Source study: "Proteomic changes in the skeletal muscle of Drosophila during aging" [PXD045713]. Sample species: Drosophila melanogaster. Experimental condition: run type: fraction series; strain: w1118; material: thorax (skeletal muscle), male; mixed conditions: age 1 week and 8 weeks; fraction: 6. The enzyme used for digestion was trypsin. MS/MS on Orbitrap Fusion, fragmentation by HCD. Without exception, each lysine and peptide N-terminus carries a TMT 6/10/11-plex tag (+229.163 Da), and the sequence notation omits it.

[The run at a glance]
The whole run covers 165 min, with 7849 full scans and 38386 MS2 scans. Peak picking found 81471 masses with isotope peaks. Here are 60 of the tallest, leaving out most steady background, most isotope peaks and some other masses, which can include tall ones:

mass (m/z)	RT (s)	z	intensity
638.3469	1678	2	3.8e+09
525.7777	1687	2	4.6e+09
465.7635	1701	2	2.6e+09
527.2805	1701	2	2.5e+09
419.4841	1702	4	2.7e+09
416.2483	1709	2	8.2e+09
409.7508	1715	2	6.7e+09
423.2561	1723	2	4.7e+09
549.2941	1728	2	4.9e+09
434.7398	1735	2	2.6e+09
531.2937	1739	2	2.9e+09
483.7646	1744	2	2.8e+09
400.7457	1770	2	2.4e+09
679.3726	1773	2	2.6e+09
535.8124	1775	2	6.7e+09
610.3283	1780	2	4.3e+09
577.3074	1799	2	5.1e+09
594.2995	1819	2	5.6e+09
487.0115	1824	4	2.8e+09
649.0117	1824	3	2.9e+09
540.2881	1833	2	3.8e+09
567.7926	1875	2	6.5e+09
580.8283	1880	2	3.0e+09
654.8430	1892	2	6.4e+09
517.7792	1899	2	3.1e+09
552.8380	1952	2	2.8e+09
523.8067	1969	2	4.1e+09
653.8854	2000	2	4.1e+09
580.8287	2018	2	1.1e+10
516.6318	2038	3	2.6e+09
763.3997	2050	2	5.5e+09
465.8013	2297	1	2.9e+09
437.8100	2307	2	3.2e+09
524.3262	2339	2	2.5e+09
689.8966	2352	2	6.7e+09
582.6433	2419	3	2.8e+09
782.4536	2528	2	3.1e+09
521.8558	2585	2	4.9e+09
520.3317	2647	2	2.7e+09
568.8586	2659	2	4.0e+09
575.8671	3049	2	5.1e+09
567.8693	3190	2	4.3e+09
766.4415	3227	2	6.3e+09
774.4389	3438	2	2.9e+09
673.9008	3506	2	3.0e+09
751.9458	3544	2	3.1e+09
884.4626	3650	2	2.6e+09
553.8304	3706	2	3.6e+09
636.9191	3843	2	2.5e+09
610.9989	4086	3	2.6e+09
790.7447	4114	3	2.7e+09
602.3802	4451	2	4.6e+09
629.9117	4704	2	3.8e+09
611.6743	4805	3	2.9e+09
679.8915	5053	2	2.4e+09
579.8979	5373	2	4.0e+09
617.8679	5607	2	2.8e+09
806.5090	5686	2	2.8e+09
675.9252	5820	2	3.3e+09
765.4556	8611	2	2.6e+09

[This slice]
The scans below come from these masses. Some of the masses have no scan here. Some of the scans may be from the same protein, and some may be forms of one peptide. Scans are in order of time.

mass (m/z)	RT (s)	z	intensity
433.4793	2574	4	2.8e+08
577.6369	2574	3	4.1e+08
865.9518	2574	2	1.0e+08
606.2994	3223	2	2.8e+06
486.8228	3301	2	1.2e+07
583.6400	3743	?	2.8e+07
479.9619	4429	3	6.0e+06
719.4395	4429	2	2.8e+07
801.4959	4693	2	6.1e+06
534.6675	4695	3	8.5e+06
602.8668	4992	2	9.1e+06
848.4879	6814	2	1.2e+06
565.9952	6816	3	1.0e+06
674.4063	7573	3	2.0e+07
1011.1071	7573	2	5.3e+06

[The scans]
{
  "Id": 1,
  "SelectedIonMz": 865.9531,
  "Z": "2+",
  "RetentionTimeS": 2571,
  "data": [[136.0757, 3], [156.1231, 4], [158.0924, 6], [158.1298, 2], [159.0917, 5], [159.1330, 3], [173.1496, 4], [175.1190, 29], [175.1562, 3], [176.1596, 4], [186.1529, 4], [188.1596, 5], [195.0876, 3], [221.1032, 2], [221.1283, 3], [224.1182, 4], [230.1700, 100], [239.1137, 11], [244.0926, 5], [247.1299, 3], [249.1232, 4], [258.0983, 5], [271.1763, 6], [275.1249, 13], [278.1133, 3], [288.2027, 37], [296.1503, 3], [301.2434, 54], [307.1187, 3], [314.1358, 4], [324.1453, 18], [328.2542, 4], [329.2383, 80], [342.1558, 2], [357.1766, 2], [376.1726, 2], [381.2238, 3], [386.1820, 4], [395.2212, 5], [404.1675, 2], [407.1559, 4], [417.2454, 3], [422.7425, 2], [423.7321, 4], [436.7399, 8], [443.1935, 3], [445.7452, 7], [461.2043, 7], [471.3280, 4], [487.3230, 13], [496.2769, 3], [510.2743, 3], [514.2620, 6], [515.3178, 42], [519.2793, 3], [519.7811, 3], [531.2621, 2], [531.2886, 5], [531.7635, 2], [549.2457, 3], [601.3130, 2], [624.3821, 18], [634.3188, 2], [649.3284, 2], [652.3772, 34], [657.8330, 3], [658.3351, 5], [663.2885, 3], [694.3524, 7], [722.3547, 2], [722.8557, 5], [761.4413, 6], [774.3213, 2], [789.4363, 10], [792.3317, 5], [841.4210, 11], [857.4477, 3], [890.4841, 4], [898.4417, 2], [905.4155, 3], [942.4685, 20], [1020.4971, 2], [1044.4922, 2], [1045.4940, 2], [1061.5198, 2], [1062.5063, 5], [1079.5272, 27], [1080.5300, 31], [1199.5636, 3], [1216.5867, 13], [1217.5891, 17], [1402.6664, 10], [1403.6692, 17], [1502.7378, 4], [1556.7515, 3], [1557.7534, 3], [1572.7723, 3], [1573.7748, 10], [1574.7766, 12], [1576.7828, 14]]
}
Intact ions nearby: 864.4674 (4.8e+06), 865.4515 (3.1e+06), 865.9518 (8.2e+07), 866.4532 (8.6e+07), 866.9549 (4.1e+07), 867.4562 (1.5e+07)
Marked peaks: 175.12 = y_1, 288.20 = y_2, 417.25 = y_3, 531.29 = y_4, 694.35 = y_5, 841.42 = y_6, 942.47 = y_7, 1079.53 = y_8, 1216.59 = y_9, 1402.67 = y_10, 329.24 = b_1, 515.32 = b_2, 652.38 = b_3, 789.44 = b_4, 890.48 = b_5, 445.75 = b_5++, 519.28 = b_6++, 657.83 = b_8++, 722.35 = b_9++, 158.09 = y_1-NH3, 271.18 = y_2-NH3, 514.26 = y_4-NH3, 1061.52 = y_8-H2O, 1062.51 = y_8-NH3, 531.26 = y_8-H2O++, 1199.56 = y_9-NH3, 436.74 = b_5-H2O++, 510.27 = b_6-H2O++, 301.24 = a_1, 487.32 = a_2, 624.38 = a_3, 761.44 = a_4, 221.10 = internal-HT-H2O, 221.13 = internal-TF-CO, 239.11 = internal-HT, 244.09 = internal-NE, 247.13 = internal-HH-CO, 249.12 = internal-TF, 275.12 = internal-HH, 278.11 = internal-YN, 296.15 = internal-WH-CO, 324.15 = internal-WH, 357.18 = internal-NEL, 376.17 = internal-HHT, 386.18 = internal-HTF, 407.16 = internal-YNE, 461.20 = internal-WHH, 549.25 = internal-HTFY, 136.08 = immonium Y, 159.09 = immonium W, 230.17 = tag ion, 519.78 = b_6++ M+1, 531.76 = y_8-H2O++ M+1, 1080.53 = y_8 M+1, 1217.59 = y_9 M+1
Peptide: VWHHTFYNELR
Chance of being right: 99%
Source protein: Actin, larval muscle (Act79B, P02574)

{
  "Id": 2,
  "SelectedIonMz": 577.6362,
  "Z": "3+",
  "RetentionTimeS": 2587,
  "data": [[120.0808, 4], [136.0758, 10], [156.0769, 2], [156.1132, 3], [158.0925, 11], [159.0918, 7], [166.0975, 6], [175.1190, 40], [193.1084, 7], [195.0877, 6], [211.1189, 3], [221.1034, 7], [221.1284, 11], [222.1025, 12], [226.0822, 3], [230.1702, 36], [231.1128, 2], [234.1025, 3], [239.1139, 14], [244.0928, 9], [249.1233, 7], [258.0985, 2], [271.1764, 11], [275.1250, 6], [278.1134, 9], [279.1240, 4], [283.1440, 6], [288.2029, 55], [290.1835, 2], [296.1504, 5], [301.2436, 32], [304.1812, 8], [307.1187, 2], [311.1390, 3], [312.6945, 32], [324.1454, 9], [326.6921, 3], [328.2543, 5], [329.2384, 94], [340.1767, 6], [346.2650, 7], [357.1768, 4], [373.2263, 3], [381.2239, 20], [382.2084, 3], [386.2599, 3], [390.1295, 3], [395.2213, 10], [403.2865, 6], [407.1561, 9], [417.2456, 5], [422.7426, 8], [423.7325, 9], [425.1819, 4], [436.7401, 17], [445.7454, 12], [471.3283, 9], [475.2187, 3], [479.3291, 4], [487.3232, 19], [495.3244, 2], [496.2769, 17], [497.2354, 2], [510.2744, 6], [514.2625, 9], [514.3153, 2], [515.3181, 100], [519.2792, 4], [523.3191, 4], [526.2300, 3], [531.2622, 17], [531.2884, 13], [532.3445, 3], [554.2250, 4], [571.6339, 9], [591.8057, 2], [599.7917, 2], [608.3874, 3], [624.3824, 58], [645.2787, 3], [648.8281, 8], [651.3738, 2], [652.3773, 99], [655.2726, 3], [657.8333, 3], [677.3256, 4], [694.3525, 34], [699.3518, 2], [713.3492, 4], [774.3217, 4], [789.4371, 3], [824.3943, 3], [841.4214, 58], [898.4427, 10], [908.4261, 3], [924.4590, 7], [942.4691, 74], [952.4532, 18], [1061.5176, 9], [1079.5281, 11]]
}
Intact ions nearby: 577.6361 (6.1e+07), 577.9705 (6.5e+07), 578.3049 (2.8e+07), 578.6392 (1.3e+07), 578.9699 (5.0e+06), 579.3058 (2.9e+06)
Same neutral mass as scan 1, in a different charge state and at about the same time. The peaks in common include that scan's y_1, y_2, y_3, y_4, y_5, y_6, y_7 and y_8.
Marked peaks: 175.12 = y_1, 288.20 = y_2, 417.25 = y_3, 531.29 = y_4, 694.35 = y_5, 841.42 = y_6, 942.47 = y_7, 1079.53 = y_8, 329.24 = b_1, 515.32 = b_2, 652.38 = b_3, 326.69 = b_3++, 789.44 = b_4, 395.22 = b_4++, 445.75 = b_5++, 519.28 = b_6++, 657.83 = b_8++, 158.09 = y_1-NH3, 271.18 = y_2-NH3, 514.26 = y_4-NH3, 677.33 = y_5-NH3, 824.39 = y_6-NH3, 924.46 = y_7-H2O, 1061.52 = y_8-H2O, 531.26 = y_8-H2O++, 599.79 = y_9-H2O++, 436.74 = b_5-H2O++, 510.27 = b_6-H2O++, 591.81 = b_7-H2O++, 648.83 = b_8-H2O++, 713.35 = b_9-H2O++, 301.24 = a_1, 487.32 = a_2, 624.38 = a_3, 571.63 = parent-H2O+++, 211.12 = internal-HT-CO, 221.10 = internal-HT-H2O, 221.13 = internal-TF-CO, 226.08 = internal-NE-H2O, 231.11 = internal-TF-H2O, 239.11 = internal-HT, 244.09 = internal-NE, 249.12 = internal-TF, 275.13 = internal-HH, 278.11 = internal-YN, 283.14 = internal-FY-CO, 296.15 = internal-WH-CO, 311.14 = internal-FY, 324.15 = internal-WH, 357.18 = internal-NEL, 407.16 = internal-YNE, 425.18 = internal-FYN, 526.23 = internal-TFYN, 554.23 = internal-FYNE, 120.08 = immonium F, 136.08 = immonium Y, 159.09 = immonium W, 230.17 = tag ion
Peptide: VWHHTFYNELR
Chance of being right: 99%
Source protein: Actin, larval muscle (Act79B, P02574)

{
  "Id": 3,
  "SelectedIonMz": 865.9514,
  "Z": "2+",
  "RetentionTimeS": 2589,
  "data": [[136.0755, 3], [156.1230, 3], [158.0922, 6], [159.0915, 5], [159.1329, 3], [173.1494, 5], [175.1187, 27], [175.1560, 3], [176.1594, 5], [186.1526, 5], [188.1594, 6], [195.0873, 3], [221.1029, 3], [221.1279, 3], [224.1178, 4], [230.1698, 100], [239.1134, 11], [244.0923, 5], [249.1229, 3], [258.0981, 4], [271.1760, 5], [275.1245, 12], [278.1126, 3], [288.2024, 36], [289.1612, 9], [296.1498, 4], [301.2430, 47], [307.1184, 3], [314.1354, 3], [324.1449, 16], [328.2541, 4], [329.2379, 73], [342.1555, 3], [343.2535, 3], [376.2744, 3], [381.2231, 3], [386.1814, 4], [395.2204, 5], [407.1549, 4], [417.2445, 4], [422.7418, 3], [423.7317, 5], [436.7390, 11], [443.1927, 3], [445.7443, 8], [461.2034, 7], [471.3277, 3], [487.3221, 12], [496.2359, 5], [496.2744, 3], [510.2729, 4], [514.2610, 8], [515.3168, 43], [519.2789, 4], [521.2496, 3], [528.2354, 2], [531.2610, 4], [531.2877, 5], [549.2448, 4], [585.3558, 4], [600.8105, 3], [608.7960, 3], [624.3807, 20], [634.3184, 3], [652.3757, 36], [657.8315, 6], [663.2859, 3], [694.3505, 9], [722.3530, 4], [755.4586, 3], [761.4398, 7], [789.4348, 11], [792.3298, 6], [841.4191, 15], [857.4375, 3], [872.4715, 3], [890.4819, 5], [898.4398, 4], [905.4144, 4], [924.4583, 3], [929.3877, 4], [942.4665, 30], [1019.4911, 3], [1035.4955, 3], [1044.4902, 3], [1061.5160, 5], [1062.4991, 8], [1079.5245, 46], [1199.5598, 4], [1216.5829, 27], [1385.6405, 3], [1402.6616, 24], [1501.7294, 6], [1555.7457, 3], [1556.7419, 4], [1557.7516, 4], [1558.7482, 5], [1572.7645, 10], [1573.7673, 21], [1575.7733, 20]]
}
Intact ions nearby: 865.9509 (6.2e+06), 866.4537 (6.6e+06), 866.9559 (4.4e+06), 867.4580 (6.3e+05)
The same neutral mass as scan 2, in a different charge state and at about the same time. The peaks in common include scan 2's y_1, y_2, y_3, y_4, y_5, y_6, y_7 and y_8.
Marked peaks: 175.12 = y_1, 288.20 = y_2, 417.24 = y_3, 531.29 = y_4, 694.35 = y_5, 841.42 = y_6, 942.47 = y_7, 1079.52 = y_8, 1216.58 = y_9, 608.80 = y_9++, 1402.66 = y_10, 329.24 = b_1, 515.32 = b_2, 652.38 = b_3, 789.43 = b_4, 890.48 = b_5, 445.74 = b_5++, 519.28 = b_6++, 600.81 = b_7++, 657.83 = b_8++, 722.35 = b_9++, 158.09 = y_1-NH3, 271.18 = y_2-NH3, 514.26 = y_4-NH3, 924.46 = y_7-H2O, 1061.52 = y_8-H2O, 1062.50 = y_8-NH3, 531.26 = y_8-H2O++, 1199.56 = y_9-NH3, 1385.64 = y_10-NH3, 872.47 = b_5-H2O, 436.74 = b_5-H2O++, 510.27 = b_6-H2O++, 301.24 = a_1, 487.32 = a_2, 624.38 = a_3, 761.44 = a_4, 857.44 = parent-NH3++, 221.10 = internal-HT-H2O, 221.13 = internal-TF-CO, 239.11 = internal-HT, 244.09 = internal-NE, 249.12 = internal-TF, 275.12 = internal-HH, 278.11 = internal-YN, 296.15 = internal-WH-CO, 324.14 = internal-WH, 386.18 = internal-HTF, 407.15 = internal-YNE, 461.20 = internal-WHH, 549.24 = internal-HTFY, 136.08 = immonium Y, 159.09 = immonium W, 230.17 = tag ion
Peptide: VWHHTFYNELR
Chance of being right: 99%
Source protein: Actin, larval muscle (Act79B, P02574)

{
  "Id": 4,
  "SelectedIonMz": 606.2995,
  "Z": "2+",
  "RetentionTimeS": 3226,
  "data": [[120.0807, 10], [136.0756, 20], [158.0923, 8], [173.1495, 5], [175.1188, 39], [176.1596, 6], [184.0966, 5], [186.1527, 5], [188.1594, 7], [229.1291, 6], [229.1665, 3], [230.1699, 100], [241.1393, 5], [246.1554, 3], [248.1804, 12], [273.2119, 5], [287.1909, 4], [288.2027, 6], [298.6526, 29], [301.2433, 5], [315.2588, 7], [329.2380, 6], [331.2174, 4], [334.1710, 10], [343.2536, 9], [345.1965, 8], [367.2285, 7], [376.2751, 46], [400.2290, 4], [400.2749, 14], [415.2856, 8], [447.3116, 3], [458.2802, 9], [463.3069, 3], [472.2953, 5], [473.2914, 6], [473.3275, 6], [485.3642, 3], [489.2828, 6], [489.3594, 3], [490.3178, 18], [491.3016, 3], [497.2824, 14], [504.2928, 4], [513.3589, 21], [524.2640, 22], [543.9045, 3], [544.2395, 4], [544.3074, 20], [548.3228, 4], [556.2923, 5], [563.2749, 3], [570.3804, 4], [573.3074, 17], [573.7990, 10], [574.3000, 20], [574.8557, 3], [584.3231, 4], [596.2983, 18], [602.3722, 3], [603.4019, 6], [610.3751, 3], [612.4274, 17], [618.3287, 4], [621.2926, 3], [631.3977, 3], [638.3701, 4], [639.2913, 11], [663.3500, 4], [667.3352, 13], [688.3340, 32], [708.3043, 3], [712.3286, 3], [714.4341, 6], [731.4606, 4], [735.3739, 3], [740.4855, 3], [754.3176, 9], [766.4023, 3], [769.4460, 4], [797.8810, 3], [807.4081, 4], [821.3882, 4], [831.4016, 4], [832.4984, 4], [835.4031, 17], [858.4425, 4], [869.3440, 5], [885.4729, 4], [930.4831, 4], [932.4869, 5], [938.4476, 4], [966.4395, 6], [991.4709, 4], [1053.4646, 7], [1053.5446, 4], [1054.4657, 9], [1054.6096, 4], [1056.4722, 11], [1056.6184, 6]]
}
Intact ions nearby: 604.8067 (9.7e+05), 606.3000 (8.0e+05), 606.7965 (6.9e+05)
Marked peaks: 175.12 = y_1, 246.16 = y_2, 524.26 = y_4, 639.29 = y_5, 754.32 = y_6, 869.34 = y_7, 343.25 = b_1, 458.28 = b_2, 573.31 = b_3, 688.33 = b_4, 835.40 = b_5, 966.44 = b_6, 158.09 = y_1-NH3, 229.13 = y_2-NH3, 315.26 = a_1, 807.41 = a_5, 938.45 = a_6, 120.08 = immonium F, 230.17 = tag ion
Peptide: IDDDFMAR
Chance of being right: 99%
Source protein: 17S U2 SnRNP complex component HTATSF1 (barc, Q7K204)

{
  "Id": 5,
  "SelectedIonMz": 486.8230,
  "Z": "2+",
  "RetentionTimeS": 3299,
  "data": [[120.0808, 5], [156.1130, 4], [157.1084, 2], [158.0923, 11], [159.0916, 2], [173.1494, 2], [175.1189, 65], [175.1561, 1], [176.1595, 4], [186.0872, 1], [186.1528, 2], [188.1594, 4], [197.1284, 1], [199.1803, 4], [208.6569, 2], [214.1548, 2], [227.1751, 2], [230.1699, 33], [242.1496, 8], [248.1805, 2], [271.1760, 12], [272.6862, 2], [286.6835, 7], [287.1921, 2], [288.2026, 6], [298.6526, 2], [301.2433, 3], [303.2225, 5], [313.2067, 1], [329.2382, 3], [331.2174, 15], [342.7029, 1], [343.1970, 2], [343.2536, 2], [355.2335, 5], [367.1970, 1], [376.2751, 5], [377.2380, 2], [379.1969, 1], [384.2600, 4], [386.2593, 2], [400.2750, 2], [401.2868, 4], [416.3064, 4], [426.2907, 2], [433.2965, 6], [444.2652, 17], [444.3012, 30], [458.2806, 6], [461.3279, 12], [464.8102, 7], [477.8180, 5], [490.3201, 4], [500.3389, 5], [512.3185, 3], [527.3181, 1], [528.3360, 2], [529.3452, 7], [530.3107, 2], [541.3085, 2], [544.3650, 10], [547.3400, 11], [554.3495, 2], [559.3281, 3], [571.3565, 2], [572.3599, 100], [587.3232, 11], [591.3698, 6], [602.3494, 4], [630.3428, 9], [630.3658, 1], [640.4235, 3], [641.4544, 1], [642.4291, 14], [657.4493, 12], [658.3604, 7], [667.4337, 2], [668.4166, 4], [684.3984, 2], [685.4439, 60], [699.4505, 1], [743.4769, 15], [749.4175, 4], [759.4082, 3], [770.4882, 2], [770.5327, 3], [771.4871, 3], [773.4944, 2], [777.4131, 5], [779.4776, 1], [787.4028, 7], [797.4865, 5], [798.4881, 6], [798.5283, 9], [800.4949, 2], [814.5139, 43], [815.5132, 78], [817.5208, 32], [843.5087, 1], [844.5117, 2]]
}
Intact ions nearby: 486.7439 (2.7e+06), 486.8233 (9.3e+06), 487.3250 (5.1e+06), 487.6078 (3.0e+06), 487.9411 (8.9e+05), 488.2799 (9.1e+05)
Marked peaks: 175.12 = y_1, 288.20 = y_2, 401.29 = y_3, 529.35 = y_5, 642.43 = y_6, 331.22 = b_1, 444.30 = b_2, 572.36 = b_4, 685.44 = b_5, 798.53 = b_6, 157.11 = y_1-H2O, 158.09 = y_1-NH3, 271.18 = y_2-NH3, 384.26 = y_3-NH3, 512.32 = y_5-NH3, 313.21 = y_6-NH3++, 426.29 = b_2-H2O, 554.35 = b_4-H2O, 667.43 = b_5-H2O, 303.22 = a_1, 416.31 = a_2, 544.37 = a_4, 657.45 = a_5, 770.53 = a_6, 477.82 = parent-H2O++, 199.18 = internal-LL-CO, 227.18 = internal-LL, 242.15 = internal-IAG, 355.23 = internal-IAGL, 230.17 = tag ion
Peptide: TIAGLLR
Chance of being right: 95%
Source protein: EG:86E4.5 protein (Ocrl, O46094)
Probable co-eluting peptide: VDWFHNGK (3+), giving 376.28 = y_1, 433.30 = y_2, 444.27 = b_2, 547.34 = y_3, 630.34 = b_3, 684.40 = y_4, 777.41 = b_4

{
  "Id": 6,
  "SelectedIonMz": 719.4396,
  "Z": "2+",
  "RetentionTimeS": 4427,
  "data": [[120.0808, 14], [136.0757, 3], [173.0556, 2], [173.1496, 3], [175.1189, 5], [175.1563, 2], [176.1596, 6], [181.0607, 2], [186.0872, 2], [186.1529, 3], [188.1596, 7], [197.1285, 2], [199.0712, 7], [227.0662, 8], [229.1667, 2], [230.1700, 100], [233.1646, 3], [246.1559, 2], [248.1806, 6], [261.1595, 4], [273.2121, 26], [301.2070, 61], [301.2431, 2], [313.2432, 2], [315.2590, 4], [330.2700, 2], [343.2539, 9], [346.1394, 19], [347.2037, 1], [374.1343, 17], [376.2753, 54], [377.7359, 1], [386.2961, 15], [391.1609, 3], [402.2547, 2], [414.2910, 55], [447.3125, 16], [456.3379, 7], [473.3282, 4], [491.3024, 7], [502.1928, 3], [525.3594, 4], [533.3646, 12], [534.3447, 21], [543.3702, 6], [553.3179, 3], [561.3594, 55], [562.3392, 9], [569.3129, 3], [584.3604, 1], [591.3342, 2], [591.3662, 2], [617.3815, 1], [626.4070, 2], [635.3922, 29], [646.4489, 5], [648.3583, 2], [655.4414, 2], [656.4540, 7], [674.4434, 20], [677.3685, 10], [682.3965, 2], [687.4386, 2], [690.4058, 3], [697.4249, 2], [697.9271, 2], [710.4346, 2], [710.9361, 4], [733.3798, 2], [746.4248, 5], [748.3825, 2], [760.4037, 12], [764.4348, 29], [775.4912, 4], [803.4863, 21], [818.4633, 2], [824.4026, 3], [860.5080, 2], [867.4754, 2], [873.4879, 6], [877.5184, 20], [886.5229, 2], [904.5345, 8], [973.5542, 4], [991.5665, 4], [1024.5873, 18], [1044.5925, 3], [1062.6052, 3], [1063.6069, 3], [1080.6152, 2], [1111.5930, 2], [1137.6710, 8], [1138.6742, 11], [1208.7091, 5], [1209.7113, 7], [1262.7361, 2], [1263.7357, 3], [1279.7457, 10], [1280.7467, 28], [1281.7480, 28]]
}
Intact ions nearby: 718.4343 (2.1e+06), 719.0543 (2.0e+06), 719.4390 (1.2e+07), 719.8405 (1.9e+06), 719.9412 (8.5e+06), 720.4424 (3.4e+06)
Marked peaks: 376.28 = y_1, 447.31 = y_2, 534.34 = y_3, 635.39 = y_4, 764.43 = y_5, 877.52 = y_6, 1024.59 = y_7, 1137.67 = y_8, 301.21 = b_1, 414.29 = b_2, 561.36 = b_3, 674.44 = b_4, 803.49 = b_5, 904.53 = b_6, 991.57 = b_7, 1062.61 = b_8, 617.38 = y_4-H2O, 746.42 = y_5-H2O, 886.52 = b_6-H2O, 973.55 = b_7-H2O, 1044.59 = b_8-H2O, 273.21 = a_1, 386.30 = a_2, 533.36 = a_3, 646.45 = a_4, 775.49 = a_5, 710.43 = parent-H2O++, 233.16 = internal-LF-CO, 261.16 = internal-LF, 120.08 = immonium F, 230.17 = tag ion, 1063.61 = b_8 M+1, 1138.67 = y_8 M+1
Peptide: ALFIETSAK
Chance of being right: 99%
Source protein: Rab-related protein 4 (Rab18, O18337)

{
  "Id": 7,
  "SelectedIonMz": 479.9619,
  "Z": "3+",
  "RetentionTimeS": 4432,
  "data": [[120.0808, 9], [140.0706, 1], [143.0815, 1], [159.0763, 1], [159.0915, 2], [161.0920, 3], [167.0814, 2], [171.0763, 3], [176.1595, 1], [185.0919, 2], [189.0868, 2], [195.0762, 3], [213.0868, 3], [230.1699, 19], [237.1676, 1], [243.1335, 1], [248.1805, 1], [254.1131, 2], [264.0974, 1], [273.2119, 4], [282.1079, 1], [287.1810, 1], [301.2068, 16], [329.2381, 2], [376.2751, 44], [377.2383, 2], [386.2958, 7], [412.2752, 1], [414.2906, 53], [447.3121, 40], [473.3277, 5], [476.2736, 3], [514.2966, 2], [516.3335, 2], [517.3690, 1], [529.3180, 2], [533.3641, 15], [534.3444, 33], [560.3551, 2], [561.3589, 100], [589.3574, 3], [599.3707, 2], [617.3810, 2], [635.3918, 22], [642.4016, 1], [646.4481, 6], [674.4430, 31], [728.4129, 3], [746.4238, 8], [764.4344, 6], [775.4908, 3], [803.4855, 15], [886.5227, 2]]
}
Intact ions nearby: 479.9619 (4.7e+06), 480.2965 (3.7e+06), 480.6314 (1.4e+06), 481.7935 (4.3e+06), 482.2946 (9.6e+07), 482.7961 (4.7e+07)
The same neutral mass as scan 6, at another charge and at about the same time. Recurring here: scan 6's b_3, b_4, b_5, y_1, y_2, y_3, y_4 and y_5.
Marked peaks: 376.28 = y_1, 447.31 = y_2, 534.34 = y_3, 635.39 = y_4, 764.43 = y_5, 301.21 = b_1, 414.29 = b_2, 561.36 = b_3, 674.44 = b_4, 803.49 = b_5, 516.33 = y_3-H2O, 617.38 = y_4-H2O, 746.42 = y_5-H2O, 886.52 = b_6-H2O, 273.21 = a_1, 386.30 = a_2, 533.36 = a_3, 646.45 = a_4, 775.49 = a_5, 159.08 = internal-SA, 161.09 = internal-TS-CO, 171.08 = internal-TS-H2O, 189.09 = internal-TS, 243.13 = internal-IE, 120.08 = immonium F, 230.17 = tag ion
Peptide: ALFIETSAK
Chance of being right: 99%
Source protein: Rab-related protein 4 (Rab18, O18337)

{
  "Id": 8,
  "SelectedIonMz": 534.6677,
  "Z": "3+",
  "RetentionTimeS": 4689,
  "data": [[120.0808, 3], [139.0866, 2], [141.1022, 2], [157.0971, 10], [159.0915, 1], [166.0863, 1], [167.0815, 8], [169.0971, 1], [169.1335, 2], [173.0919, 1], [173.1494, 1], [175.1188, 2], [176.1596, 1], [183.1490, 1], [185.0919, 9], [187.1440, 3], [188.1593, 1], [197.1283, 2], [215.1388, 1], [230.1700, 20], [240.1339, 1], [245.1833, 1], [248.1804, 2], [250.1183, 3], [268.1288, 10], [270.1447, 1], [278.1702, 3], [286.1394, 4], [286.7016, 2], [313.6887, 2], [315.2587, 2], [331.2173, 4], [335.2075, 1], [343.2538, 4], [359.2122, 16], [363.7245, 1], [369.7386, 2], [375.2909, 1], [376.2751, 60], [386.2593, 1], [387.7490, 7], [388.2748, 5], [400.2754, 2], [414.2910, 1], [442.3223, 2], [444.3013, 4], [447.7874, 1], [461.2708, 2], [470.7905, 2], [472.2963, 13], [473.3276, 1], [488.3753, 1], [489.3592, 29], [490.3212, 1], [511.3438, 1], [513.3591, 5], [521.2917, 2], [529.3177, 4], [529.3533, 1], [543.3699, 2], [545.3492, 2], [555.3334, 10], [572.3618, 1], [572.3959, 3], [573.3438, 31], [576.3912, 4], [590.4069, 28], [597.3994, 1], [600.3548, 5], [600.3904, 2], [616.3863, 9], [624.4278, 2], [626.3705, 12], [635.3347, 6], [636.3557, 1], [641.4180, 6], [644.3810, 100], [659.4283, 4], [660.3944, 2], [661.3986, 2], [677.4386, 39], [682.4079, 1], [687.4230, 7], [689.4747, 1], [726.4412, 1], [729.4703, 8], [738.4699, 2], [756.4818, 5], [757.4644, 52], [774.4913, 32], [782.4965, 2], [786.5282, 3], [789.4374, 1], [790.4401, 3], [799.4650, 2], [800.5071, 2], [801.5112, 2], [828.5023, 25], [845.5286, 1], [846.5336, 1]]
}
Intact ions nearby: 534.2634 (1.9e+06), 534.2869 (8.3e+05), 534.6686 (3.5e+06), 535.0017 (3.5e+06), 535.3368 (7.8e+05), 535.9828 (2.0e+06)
Marked peaks: 376.28 = y_1, 489.36 = y_2, 245.18 = y_2++, 590.41 = y_3, 677.44 = y_4, 774.49 = y_5, 387.75 = y_5++, 845.53 = y_6, 359.21 = b_1, 472.30 = b_2, 573.34 = b_3, 644.38 = b_4, 757.46 = b_5, 828.50 = b_6, 572.40 = y_3-H2O, 286.70 = y_3-H2O++, 659.43 = y_4-H2O, 756.48 = y_5-H2O, 555.33 = b_3-H2O, 626.37 = b_4-H2O, 331.22 = a_1, 444.30 = a_2, 545.35 = a_3, 616.39 = a_4, 729.47 = a_5, 800.51 = a_6, 141.10 = internal-AP-CO, 157.10 = internal-PS-CO, 167.08 = internal-PS-H2O, 169.10 = internal-AP, 173.09 = internal-TA, 185.09 = internal-PS, 187.14 = internal-IT-CO, 197.13 = internal-IT-H2O, 215.14 = internal-IT, 268.13 = internal-PST-H2O, 286.14 = internal-PST, 230.17 = tag ion, 846.53 = y_6 M+1
Peptide: EITALAPSTIK
Chance of being right: 99%
Source protein: Actin, larval muscle (Act79B, P02574) (or a close relative)

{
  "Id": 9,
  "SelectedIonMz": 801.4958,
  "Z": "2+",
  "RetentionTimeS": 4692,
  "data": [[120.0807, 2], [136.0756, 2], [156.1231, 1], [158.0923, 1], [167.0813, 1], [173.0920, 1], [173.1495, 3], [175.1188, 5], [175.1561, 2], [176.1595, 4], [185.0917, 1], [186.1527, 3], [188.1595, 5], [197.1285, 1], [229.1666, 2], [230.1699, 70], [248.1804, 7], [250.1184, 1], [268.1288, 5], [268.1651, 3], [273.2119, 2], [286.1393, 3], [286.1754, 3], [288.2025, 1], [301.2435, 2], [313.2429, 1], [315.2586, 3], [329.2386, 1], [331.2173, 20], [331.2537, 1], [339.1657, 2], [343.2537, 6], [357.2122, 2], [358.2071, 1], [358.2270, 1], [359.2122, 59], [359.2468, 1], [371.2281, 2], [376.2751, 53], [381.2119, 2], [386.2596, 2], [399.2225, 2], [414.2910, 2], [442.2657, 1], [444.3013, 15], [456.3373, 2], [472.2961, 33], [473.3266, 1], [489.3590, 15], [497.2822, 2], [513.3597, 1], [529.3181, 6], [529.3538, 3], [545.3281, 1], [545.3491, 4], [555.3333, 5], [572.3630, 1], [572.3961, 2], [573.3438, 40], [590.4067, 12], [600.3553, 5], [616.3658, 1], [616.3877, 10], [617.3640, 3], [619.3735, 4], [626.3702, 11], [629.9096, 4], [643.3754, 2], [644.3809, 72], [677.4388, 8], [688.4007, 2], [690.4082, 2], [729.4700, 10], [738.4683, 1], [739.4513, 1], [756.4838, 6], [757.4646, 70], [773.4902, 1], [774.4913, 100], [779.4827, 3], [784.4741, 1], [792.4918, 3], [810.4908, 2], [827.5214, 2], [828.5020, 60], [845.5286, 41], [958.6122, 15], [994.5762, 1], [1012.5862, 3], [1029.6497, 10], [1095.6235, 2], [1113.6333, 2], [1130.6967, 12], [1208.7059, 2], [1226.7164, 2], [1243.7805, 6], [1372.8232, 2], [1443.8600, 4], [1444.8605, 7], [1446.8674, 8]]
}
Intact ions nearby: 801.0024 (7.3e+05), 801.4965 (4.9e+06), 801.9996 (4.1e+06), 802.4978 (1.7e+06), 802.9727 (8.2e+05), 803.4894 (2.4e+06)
Same neutral mass as scan 8, at another charge and at about the same time. Shared peaks include that scan's b_5, b_6, y_1, y_2, y_3, y_4, y_5 and y_6.
Marked peaks: 376.28 = y_1, 489.36 = y_2, 590.41 = y_3, 677.44 = y_4, 774.49 = y_5, 845.53 = y_6, 958.61 = y_7, 1029.65 = y_8, 1130.70 = y_9, 1243.78 = y_10, 359.21 = b_1, 472.30 = b_2, 573.34 = b_3, 644.38 = b_4, 757.46 = b_5, 828.50 = b_6, 1012.59 = b_8, 1113.63 = b_9, 1226.72 = b_10, 359.25 = y_1-NH3, 572.40 = y_3-H2O, 756.48 = y_5-H2O, 827.52 = y_6-H2O, 555.33 = b_3-H2O, 626.37 = b_4-H2O, 739.45 = b_5-H2O, 810.49 = b_6-H2O, 994.58 = b_8-H2O, 1095.62 = b_9-H2O, 1208.71 = b_10-H2O, 331.22 = a_1, 444.30 = a_2, 545.35 = a_3, 616.39 = a_4, 729.47 = a_5, 792.49 = parent-H2O++, 167.08 = internal-PS-H2O, 173.09 = internal-TA, 185.09 = internal-PS, 268.13 = internal-PST-H2O, 268.17 = internal-ITA-H2O, 286.14 = internal-PST, 286.18 = internal-ITA, 357.21 = internal-TALA, 399.22 = internal-PSTI, 230.17 = tag ion
Peptide: EITALAPSTIK
Chance of being right: 99%
Source protein: Actin, larval muscle (Act79B, P02574) (or a close relative)

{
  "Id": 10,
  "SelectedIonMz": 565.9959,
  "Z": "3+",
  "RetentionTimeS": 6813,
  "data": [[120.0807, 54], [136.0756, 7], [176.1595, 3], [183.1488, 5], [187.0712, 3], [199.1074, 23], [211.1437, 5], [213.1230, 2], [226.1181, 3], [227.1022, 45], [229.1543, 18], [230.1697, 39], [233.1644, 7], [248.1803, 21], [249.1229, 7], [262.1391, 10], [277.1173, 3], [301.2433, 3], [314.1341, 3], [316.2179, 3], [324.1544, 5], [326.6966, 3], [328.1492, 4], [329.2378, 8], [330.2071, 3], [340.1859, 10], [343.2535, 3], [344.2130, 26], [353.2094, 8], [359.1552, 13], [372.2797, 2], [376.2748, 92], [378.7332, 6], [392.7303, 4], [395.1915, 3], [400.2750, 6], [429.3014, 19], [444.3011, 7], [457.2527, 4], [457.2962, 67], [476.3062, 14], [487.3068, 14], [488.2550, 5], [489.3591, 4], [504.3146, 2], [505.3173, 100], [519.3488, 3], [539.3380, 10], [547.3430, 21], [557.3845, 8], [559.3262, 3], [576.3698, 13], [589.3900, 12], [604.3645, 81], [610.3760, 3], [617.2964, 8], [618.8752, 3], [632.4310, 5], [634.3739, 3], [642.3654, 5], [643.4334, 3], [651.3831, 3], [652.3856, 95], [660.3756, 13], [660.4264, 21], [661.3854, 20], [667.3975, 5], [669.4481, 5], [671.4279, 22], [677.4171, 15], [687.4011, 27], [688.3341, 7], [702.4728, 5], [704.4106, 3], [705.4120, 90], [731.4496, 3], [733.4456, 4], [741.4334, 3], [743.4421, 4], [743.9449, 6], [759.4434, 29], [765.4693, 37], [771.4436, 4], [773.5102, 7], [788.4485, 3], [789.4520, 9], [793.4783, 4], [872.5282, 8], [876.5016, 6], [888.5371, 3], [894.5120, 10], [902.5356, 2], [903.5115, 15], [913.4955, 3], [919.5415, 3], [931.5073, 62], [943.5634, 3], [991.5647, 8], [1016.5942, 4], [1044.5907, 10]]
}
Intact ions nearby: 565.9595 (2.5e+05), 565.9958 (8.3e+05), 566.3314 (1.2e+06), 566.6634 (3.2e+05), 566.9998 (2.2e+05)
Marked peaks: 376.27 = y_1, 505.32 = y_2, 652.39 = y_3, 326.70 = y_3++, 765.47 = y_4, 894.51 = y_5, 991.56 = y_6, 344.21 = b_1, 457.30 = b_2, 604.36 = b_3, 705.41 = b_4, 931.51 = b_6, 1044.59 = b_7, 487.31 = y_2-H2O, 634.37 = y_3-H2O, 876.50 = y_5-H2O, 687.40 = b_4-H2O, 913.50 = b_6-H2O, 316.22 = a_1, 429.30 = a_2, 576.37 = a_3, 677.42 = a_4, 903.51 = a_6, 1016.59 = a_7, 199.11 = internal-TP, 227.10 = internal-PE, 249.12 = internal-FT, 277.12 = internal-FE, 328.15 = internal-TPE, 340.19 = internal-PEL, 120.08 = immonium F, 230.17 = tag ion
Peptide: NLFTPELFEK
Chance of being right: 99%
Source protein: 17S U2 SnRNP complex component HTATSF1 (barc, Q7K204)

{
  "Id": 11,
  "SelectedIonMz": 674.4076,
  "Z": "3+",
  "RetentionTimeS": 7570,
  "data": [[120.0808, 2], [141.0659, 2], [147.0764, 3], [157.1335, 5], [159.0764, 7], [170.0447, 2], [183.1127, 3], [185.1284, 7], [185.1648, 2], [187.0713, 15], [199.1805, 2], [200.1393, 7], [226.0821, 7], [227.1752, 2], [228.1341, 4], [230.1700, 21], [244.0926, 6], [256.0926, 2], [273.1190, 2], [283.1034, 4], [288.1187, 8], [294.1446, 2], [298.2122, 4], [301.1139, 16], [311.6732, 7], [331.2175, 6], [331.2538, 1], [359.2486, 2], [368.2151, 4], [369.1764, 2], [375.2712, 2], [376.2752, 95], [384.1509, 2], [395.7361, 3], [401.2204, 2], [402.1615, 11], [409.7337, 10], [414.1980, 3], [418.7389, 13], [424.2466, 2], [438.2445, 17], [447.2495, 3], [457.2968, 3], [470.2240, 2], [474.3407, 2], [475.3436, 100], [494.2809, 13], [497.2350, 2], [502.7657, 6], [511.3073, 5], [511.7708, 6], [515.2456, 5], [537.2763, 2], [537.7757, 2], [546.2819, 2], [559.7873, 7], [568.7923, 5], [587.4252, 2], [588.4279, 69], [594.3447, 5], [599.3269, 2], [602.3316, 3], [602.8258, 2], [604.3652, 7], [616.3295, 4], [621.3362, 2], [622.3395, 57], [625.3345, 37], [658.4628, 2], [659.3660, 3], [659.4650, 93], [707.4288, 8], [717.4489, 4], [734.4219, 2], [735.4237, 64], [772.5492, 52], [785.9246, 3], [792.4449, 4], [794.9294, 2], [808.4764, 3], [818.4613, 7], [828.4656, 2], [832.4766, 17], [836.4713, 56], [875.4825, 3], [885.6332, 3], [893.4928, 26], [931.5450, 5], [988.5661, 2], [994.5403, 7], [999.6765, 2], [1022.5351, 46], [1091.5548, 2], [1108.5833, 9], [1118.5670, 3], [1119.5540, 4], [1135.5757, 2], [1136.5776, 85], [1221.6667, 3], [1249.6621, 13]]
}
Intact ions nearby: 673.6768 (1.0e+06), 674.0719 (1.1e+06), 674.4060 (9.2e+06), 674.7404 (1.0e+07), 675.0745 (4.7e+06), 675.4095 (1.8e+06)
Marked peaks: 376.28 = y_1, 475.34 = y_2, 588.43 = y_3, 659.47 = y_4, 772.55 = y_5, 885.63 = y_6, 999.68 = y_7, 331.22 = b_1, 494.28 = b_2, 622.34 = b_3, 735.42 = b_4, 836.47 = b_5, 893.49 = b_6, 1022.54 = b_7, 1136.58 = b_8, 1249.66 = b_9, 359.25 = y_1-NH3, 818.46 = b_5-H2O, 875.48 = b_6-H2O, 1118.57 = b_8-H2O, 1119.55 = b_8-NH3, 594.34 = a_3, 707.43 = a_4, 808.48 = a_5, 994.54 = a_7, 1108.58 = a_8, 1221.67 = a_9, 141.07 = internal-TG-H2O, 157.13 = internal-LA-CO, 159.08 = internal-TG, 185.13 = internal-LA, 187.07 = internal-GE, 199.18 = internal-IL-CO, 200.14 = internal-NI-CO, 226.08 = internal-EN-H2O, 227.18 = internal-IL, 228.13 = internal-NI, 244.09 = internal-EN, 283.10 = internal-GEN-H2O, 288.12 = internal-TGE, 298.21 = internal-ILA, 301.11 = internal-GEN, 402.16 = internal-TGEN, 414.20 = internal-GENI, 230.17 = tag ion
Peptide: TYQLTGENILALVK
Chance of being right: 99%
Source protein: FXNA-like protease (CG9416-PA, Q8MT48)

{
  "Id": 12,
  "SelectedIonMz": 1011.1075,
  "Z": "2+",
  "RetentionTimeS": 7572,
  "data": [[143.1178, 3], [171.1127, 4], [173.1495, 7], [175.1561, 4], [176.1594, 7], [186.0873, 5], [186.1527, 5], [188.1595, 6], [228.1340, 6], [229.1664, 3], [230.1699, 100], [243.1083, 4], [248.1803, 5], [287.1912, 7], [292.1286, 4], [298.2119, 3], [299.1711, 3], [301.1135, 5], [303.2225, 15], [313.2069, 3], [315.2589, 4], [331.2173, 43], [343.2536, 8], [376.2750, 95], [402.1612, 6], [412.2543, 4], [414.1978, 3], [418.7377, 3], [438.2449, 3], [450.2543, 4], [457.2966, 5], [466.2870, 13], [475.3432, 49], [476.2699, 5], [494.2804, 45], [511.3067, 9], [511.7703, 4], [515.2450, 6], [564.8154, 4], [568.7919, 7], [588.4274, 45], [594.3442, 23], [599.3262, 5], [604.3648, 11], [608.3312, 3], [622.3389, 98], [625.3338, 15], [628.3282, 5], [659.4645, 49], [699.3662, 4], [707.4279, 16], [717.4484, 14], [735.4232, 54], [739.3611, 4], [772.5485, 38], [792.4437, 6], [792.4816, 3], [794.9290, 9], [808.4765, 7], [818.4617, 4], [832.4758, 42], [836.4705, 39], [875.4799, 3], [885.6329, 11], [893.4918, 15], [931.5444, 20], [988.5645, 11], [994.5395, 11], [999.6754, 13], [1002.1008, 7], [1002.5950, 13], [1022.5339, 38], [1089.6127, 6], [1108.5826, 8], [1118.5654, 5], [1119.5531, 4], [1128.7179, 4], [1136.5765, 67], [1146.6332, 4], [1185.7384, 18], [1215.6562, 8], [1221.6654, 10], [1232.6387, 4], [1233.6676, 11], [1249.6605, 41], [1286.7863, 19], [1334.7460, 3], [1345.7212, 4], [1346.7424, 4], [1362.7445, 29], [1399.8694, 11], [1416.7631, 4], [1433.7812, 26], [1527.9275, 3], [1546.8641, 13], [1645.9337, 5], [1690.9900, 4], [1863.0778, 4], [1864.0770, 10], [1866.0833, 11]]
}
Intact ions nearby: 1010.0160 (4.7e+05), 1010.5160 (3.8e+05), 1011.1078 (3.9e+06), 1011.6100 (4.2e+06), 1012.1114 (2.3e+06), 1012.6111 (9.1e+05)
Same neutral mass as scan 11, in a different charge state and at about the same time. Recurring here: scan 11's b_9, y_1, y_2, y_3, y_4, y_5, y_6 and y_7.
Marked peaks: 376.28 = y_1, 475.34 = y_2, 588.43 = y_3, 659.46 = y_4, 772.55 = y_5, 885.63 = y_6, 999.68 = y_7, 1128.72 = y_8, 1185.74 = y_9, 1286.79 = y_10, 1399.87 = y_11, 1527.93 = y_12, 1690.99 = y_13, 331.22 = b_1, 494.28 = b_2, 622.34 = b_3, 735.42 = b_4, 836.47 = b_5, 893.49 = b_6, 1022.53 = b_7, 1136.58 = b_8, 1249.66 = b_9, 1362.74 = b_10, 1433.78 = b_11, 1546.86 = b_12, 1645.93 = b_13, 476.27 = b_2-H2O, 818.46 = b_5-H2O, 875.48 = b_6-H2O, 1118.57 = b_8-H2O, 1119.55 = b_8-NH3, 1232.64 = b_9-NH3, 1345.72 = b_10-NH3, 1416.76 = b_11-NH3, 303.22 = a_1, 466.29 = a_2, 594.34 = a_3, 707.43 = a_4, 808.48 = a_5, 994.54 = a_7, 1108.58 = a_8, 1221.67 = a_9, 1334.75 = a_10, 1002.10 = parent-H2O++, 1002.60 = parent-NH3++, 228.13 = internal-NI, 292.13 = internal-YQ, 298.21 = internal-ILA, 301.11 = internal-GEN, 402.16 = internal-TGEN, 412.25 = internal-NILA, 414.20 = internal-GENI, 230.17 = tag ion
Peptide: TYQLTGENILALVK
Chance of being right: 99%
Source protein: FXNA-like protease (CG9416-PA, Q8MT48)

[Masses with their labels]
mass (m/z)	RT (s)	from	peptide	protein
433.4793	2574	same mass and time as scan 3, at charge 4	VWHHTFYNELR	Act79B
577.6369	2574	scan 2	VWHHTFYNELR	Act79B
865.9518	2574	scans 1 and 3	VWHHTFYNELR	Act79B
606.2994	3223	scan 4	IDDDFMAR	barc
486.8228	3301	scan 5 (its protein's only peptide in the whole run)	TIAGLLR	Ocrl (rests on one peptide)
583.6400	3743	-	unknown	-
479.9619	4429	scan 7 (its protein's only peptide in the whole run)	ALFIETSAK	Rab18 (rests on one peptide)
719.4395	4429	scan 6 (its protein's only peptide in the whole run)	ALFIETSAK	Rab18 (rests on one peptide)
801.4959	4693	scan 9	EITALAPSTIK	Act79B (or a close relative)
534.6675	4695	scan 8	EITALAPSTIK	Act79B (or a close relative)
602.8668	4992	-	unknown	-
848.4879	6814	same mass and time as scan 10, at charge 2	NLFTPELFEK	barc
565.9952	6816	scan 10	NLFTPELFEK	barc
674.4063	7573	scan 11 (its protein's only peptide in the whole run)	TYQLTGENILALVK	FXNA-like protease (Q8MT48) (rests on one peptide)
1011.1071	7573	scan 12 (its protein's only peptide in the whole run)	TYQLTGENILALVK	FXNA-like protease (Q8MT48) (rests on one peptide)

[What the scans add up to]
- Scans 1, 2, 3, 8 and 9: 2 peptides of Actin, larval muscle (Act79B, P02574). These scans cover residues 86-96 and 317-327 of its 376 residues. 1 of the peptides could also come from a close relative.
- Scans 4 and 10: 2 peptides of 17S U2 SnRNP complex component HTATSF1 (barc, Q7K204). These scans cover residues 200-207 and 421-430 of its 556 residues.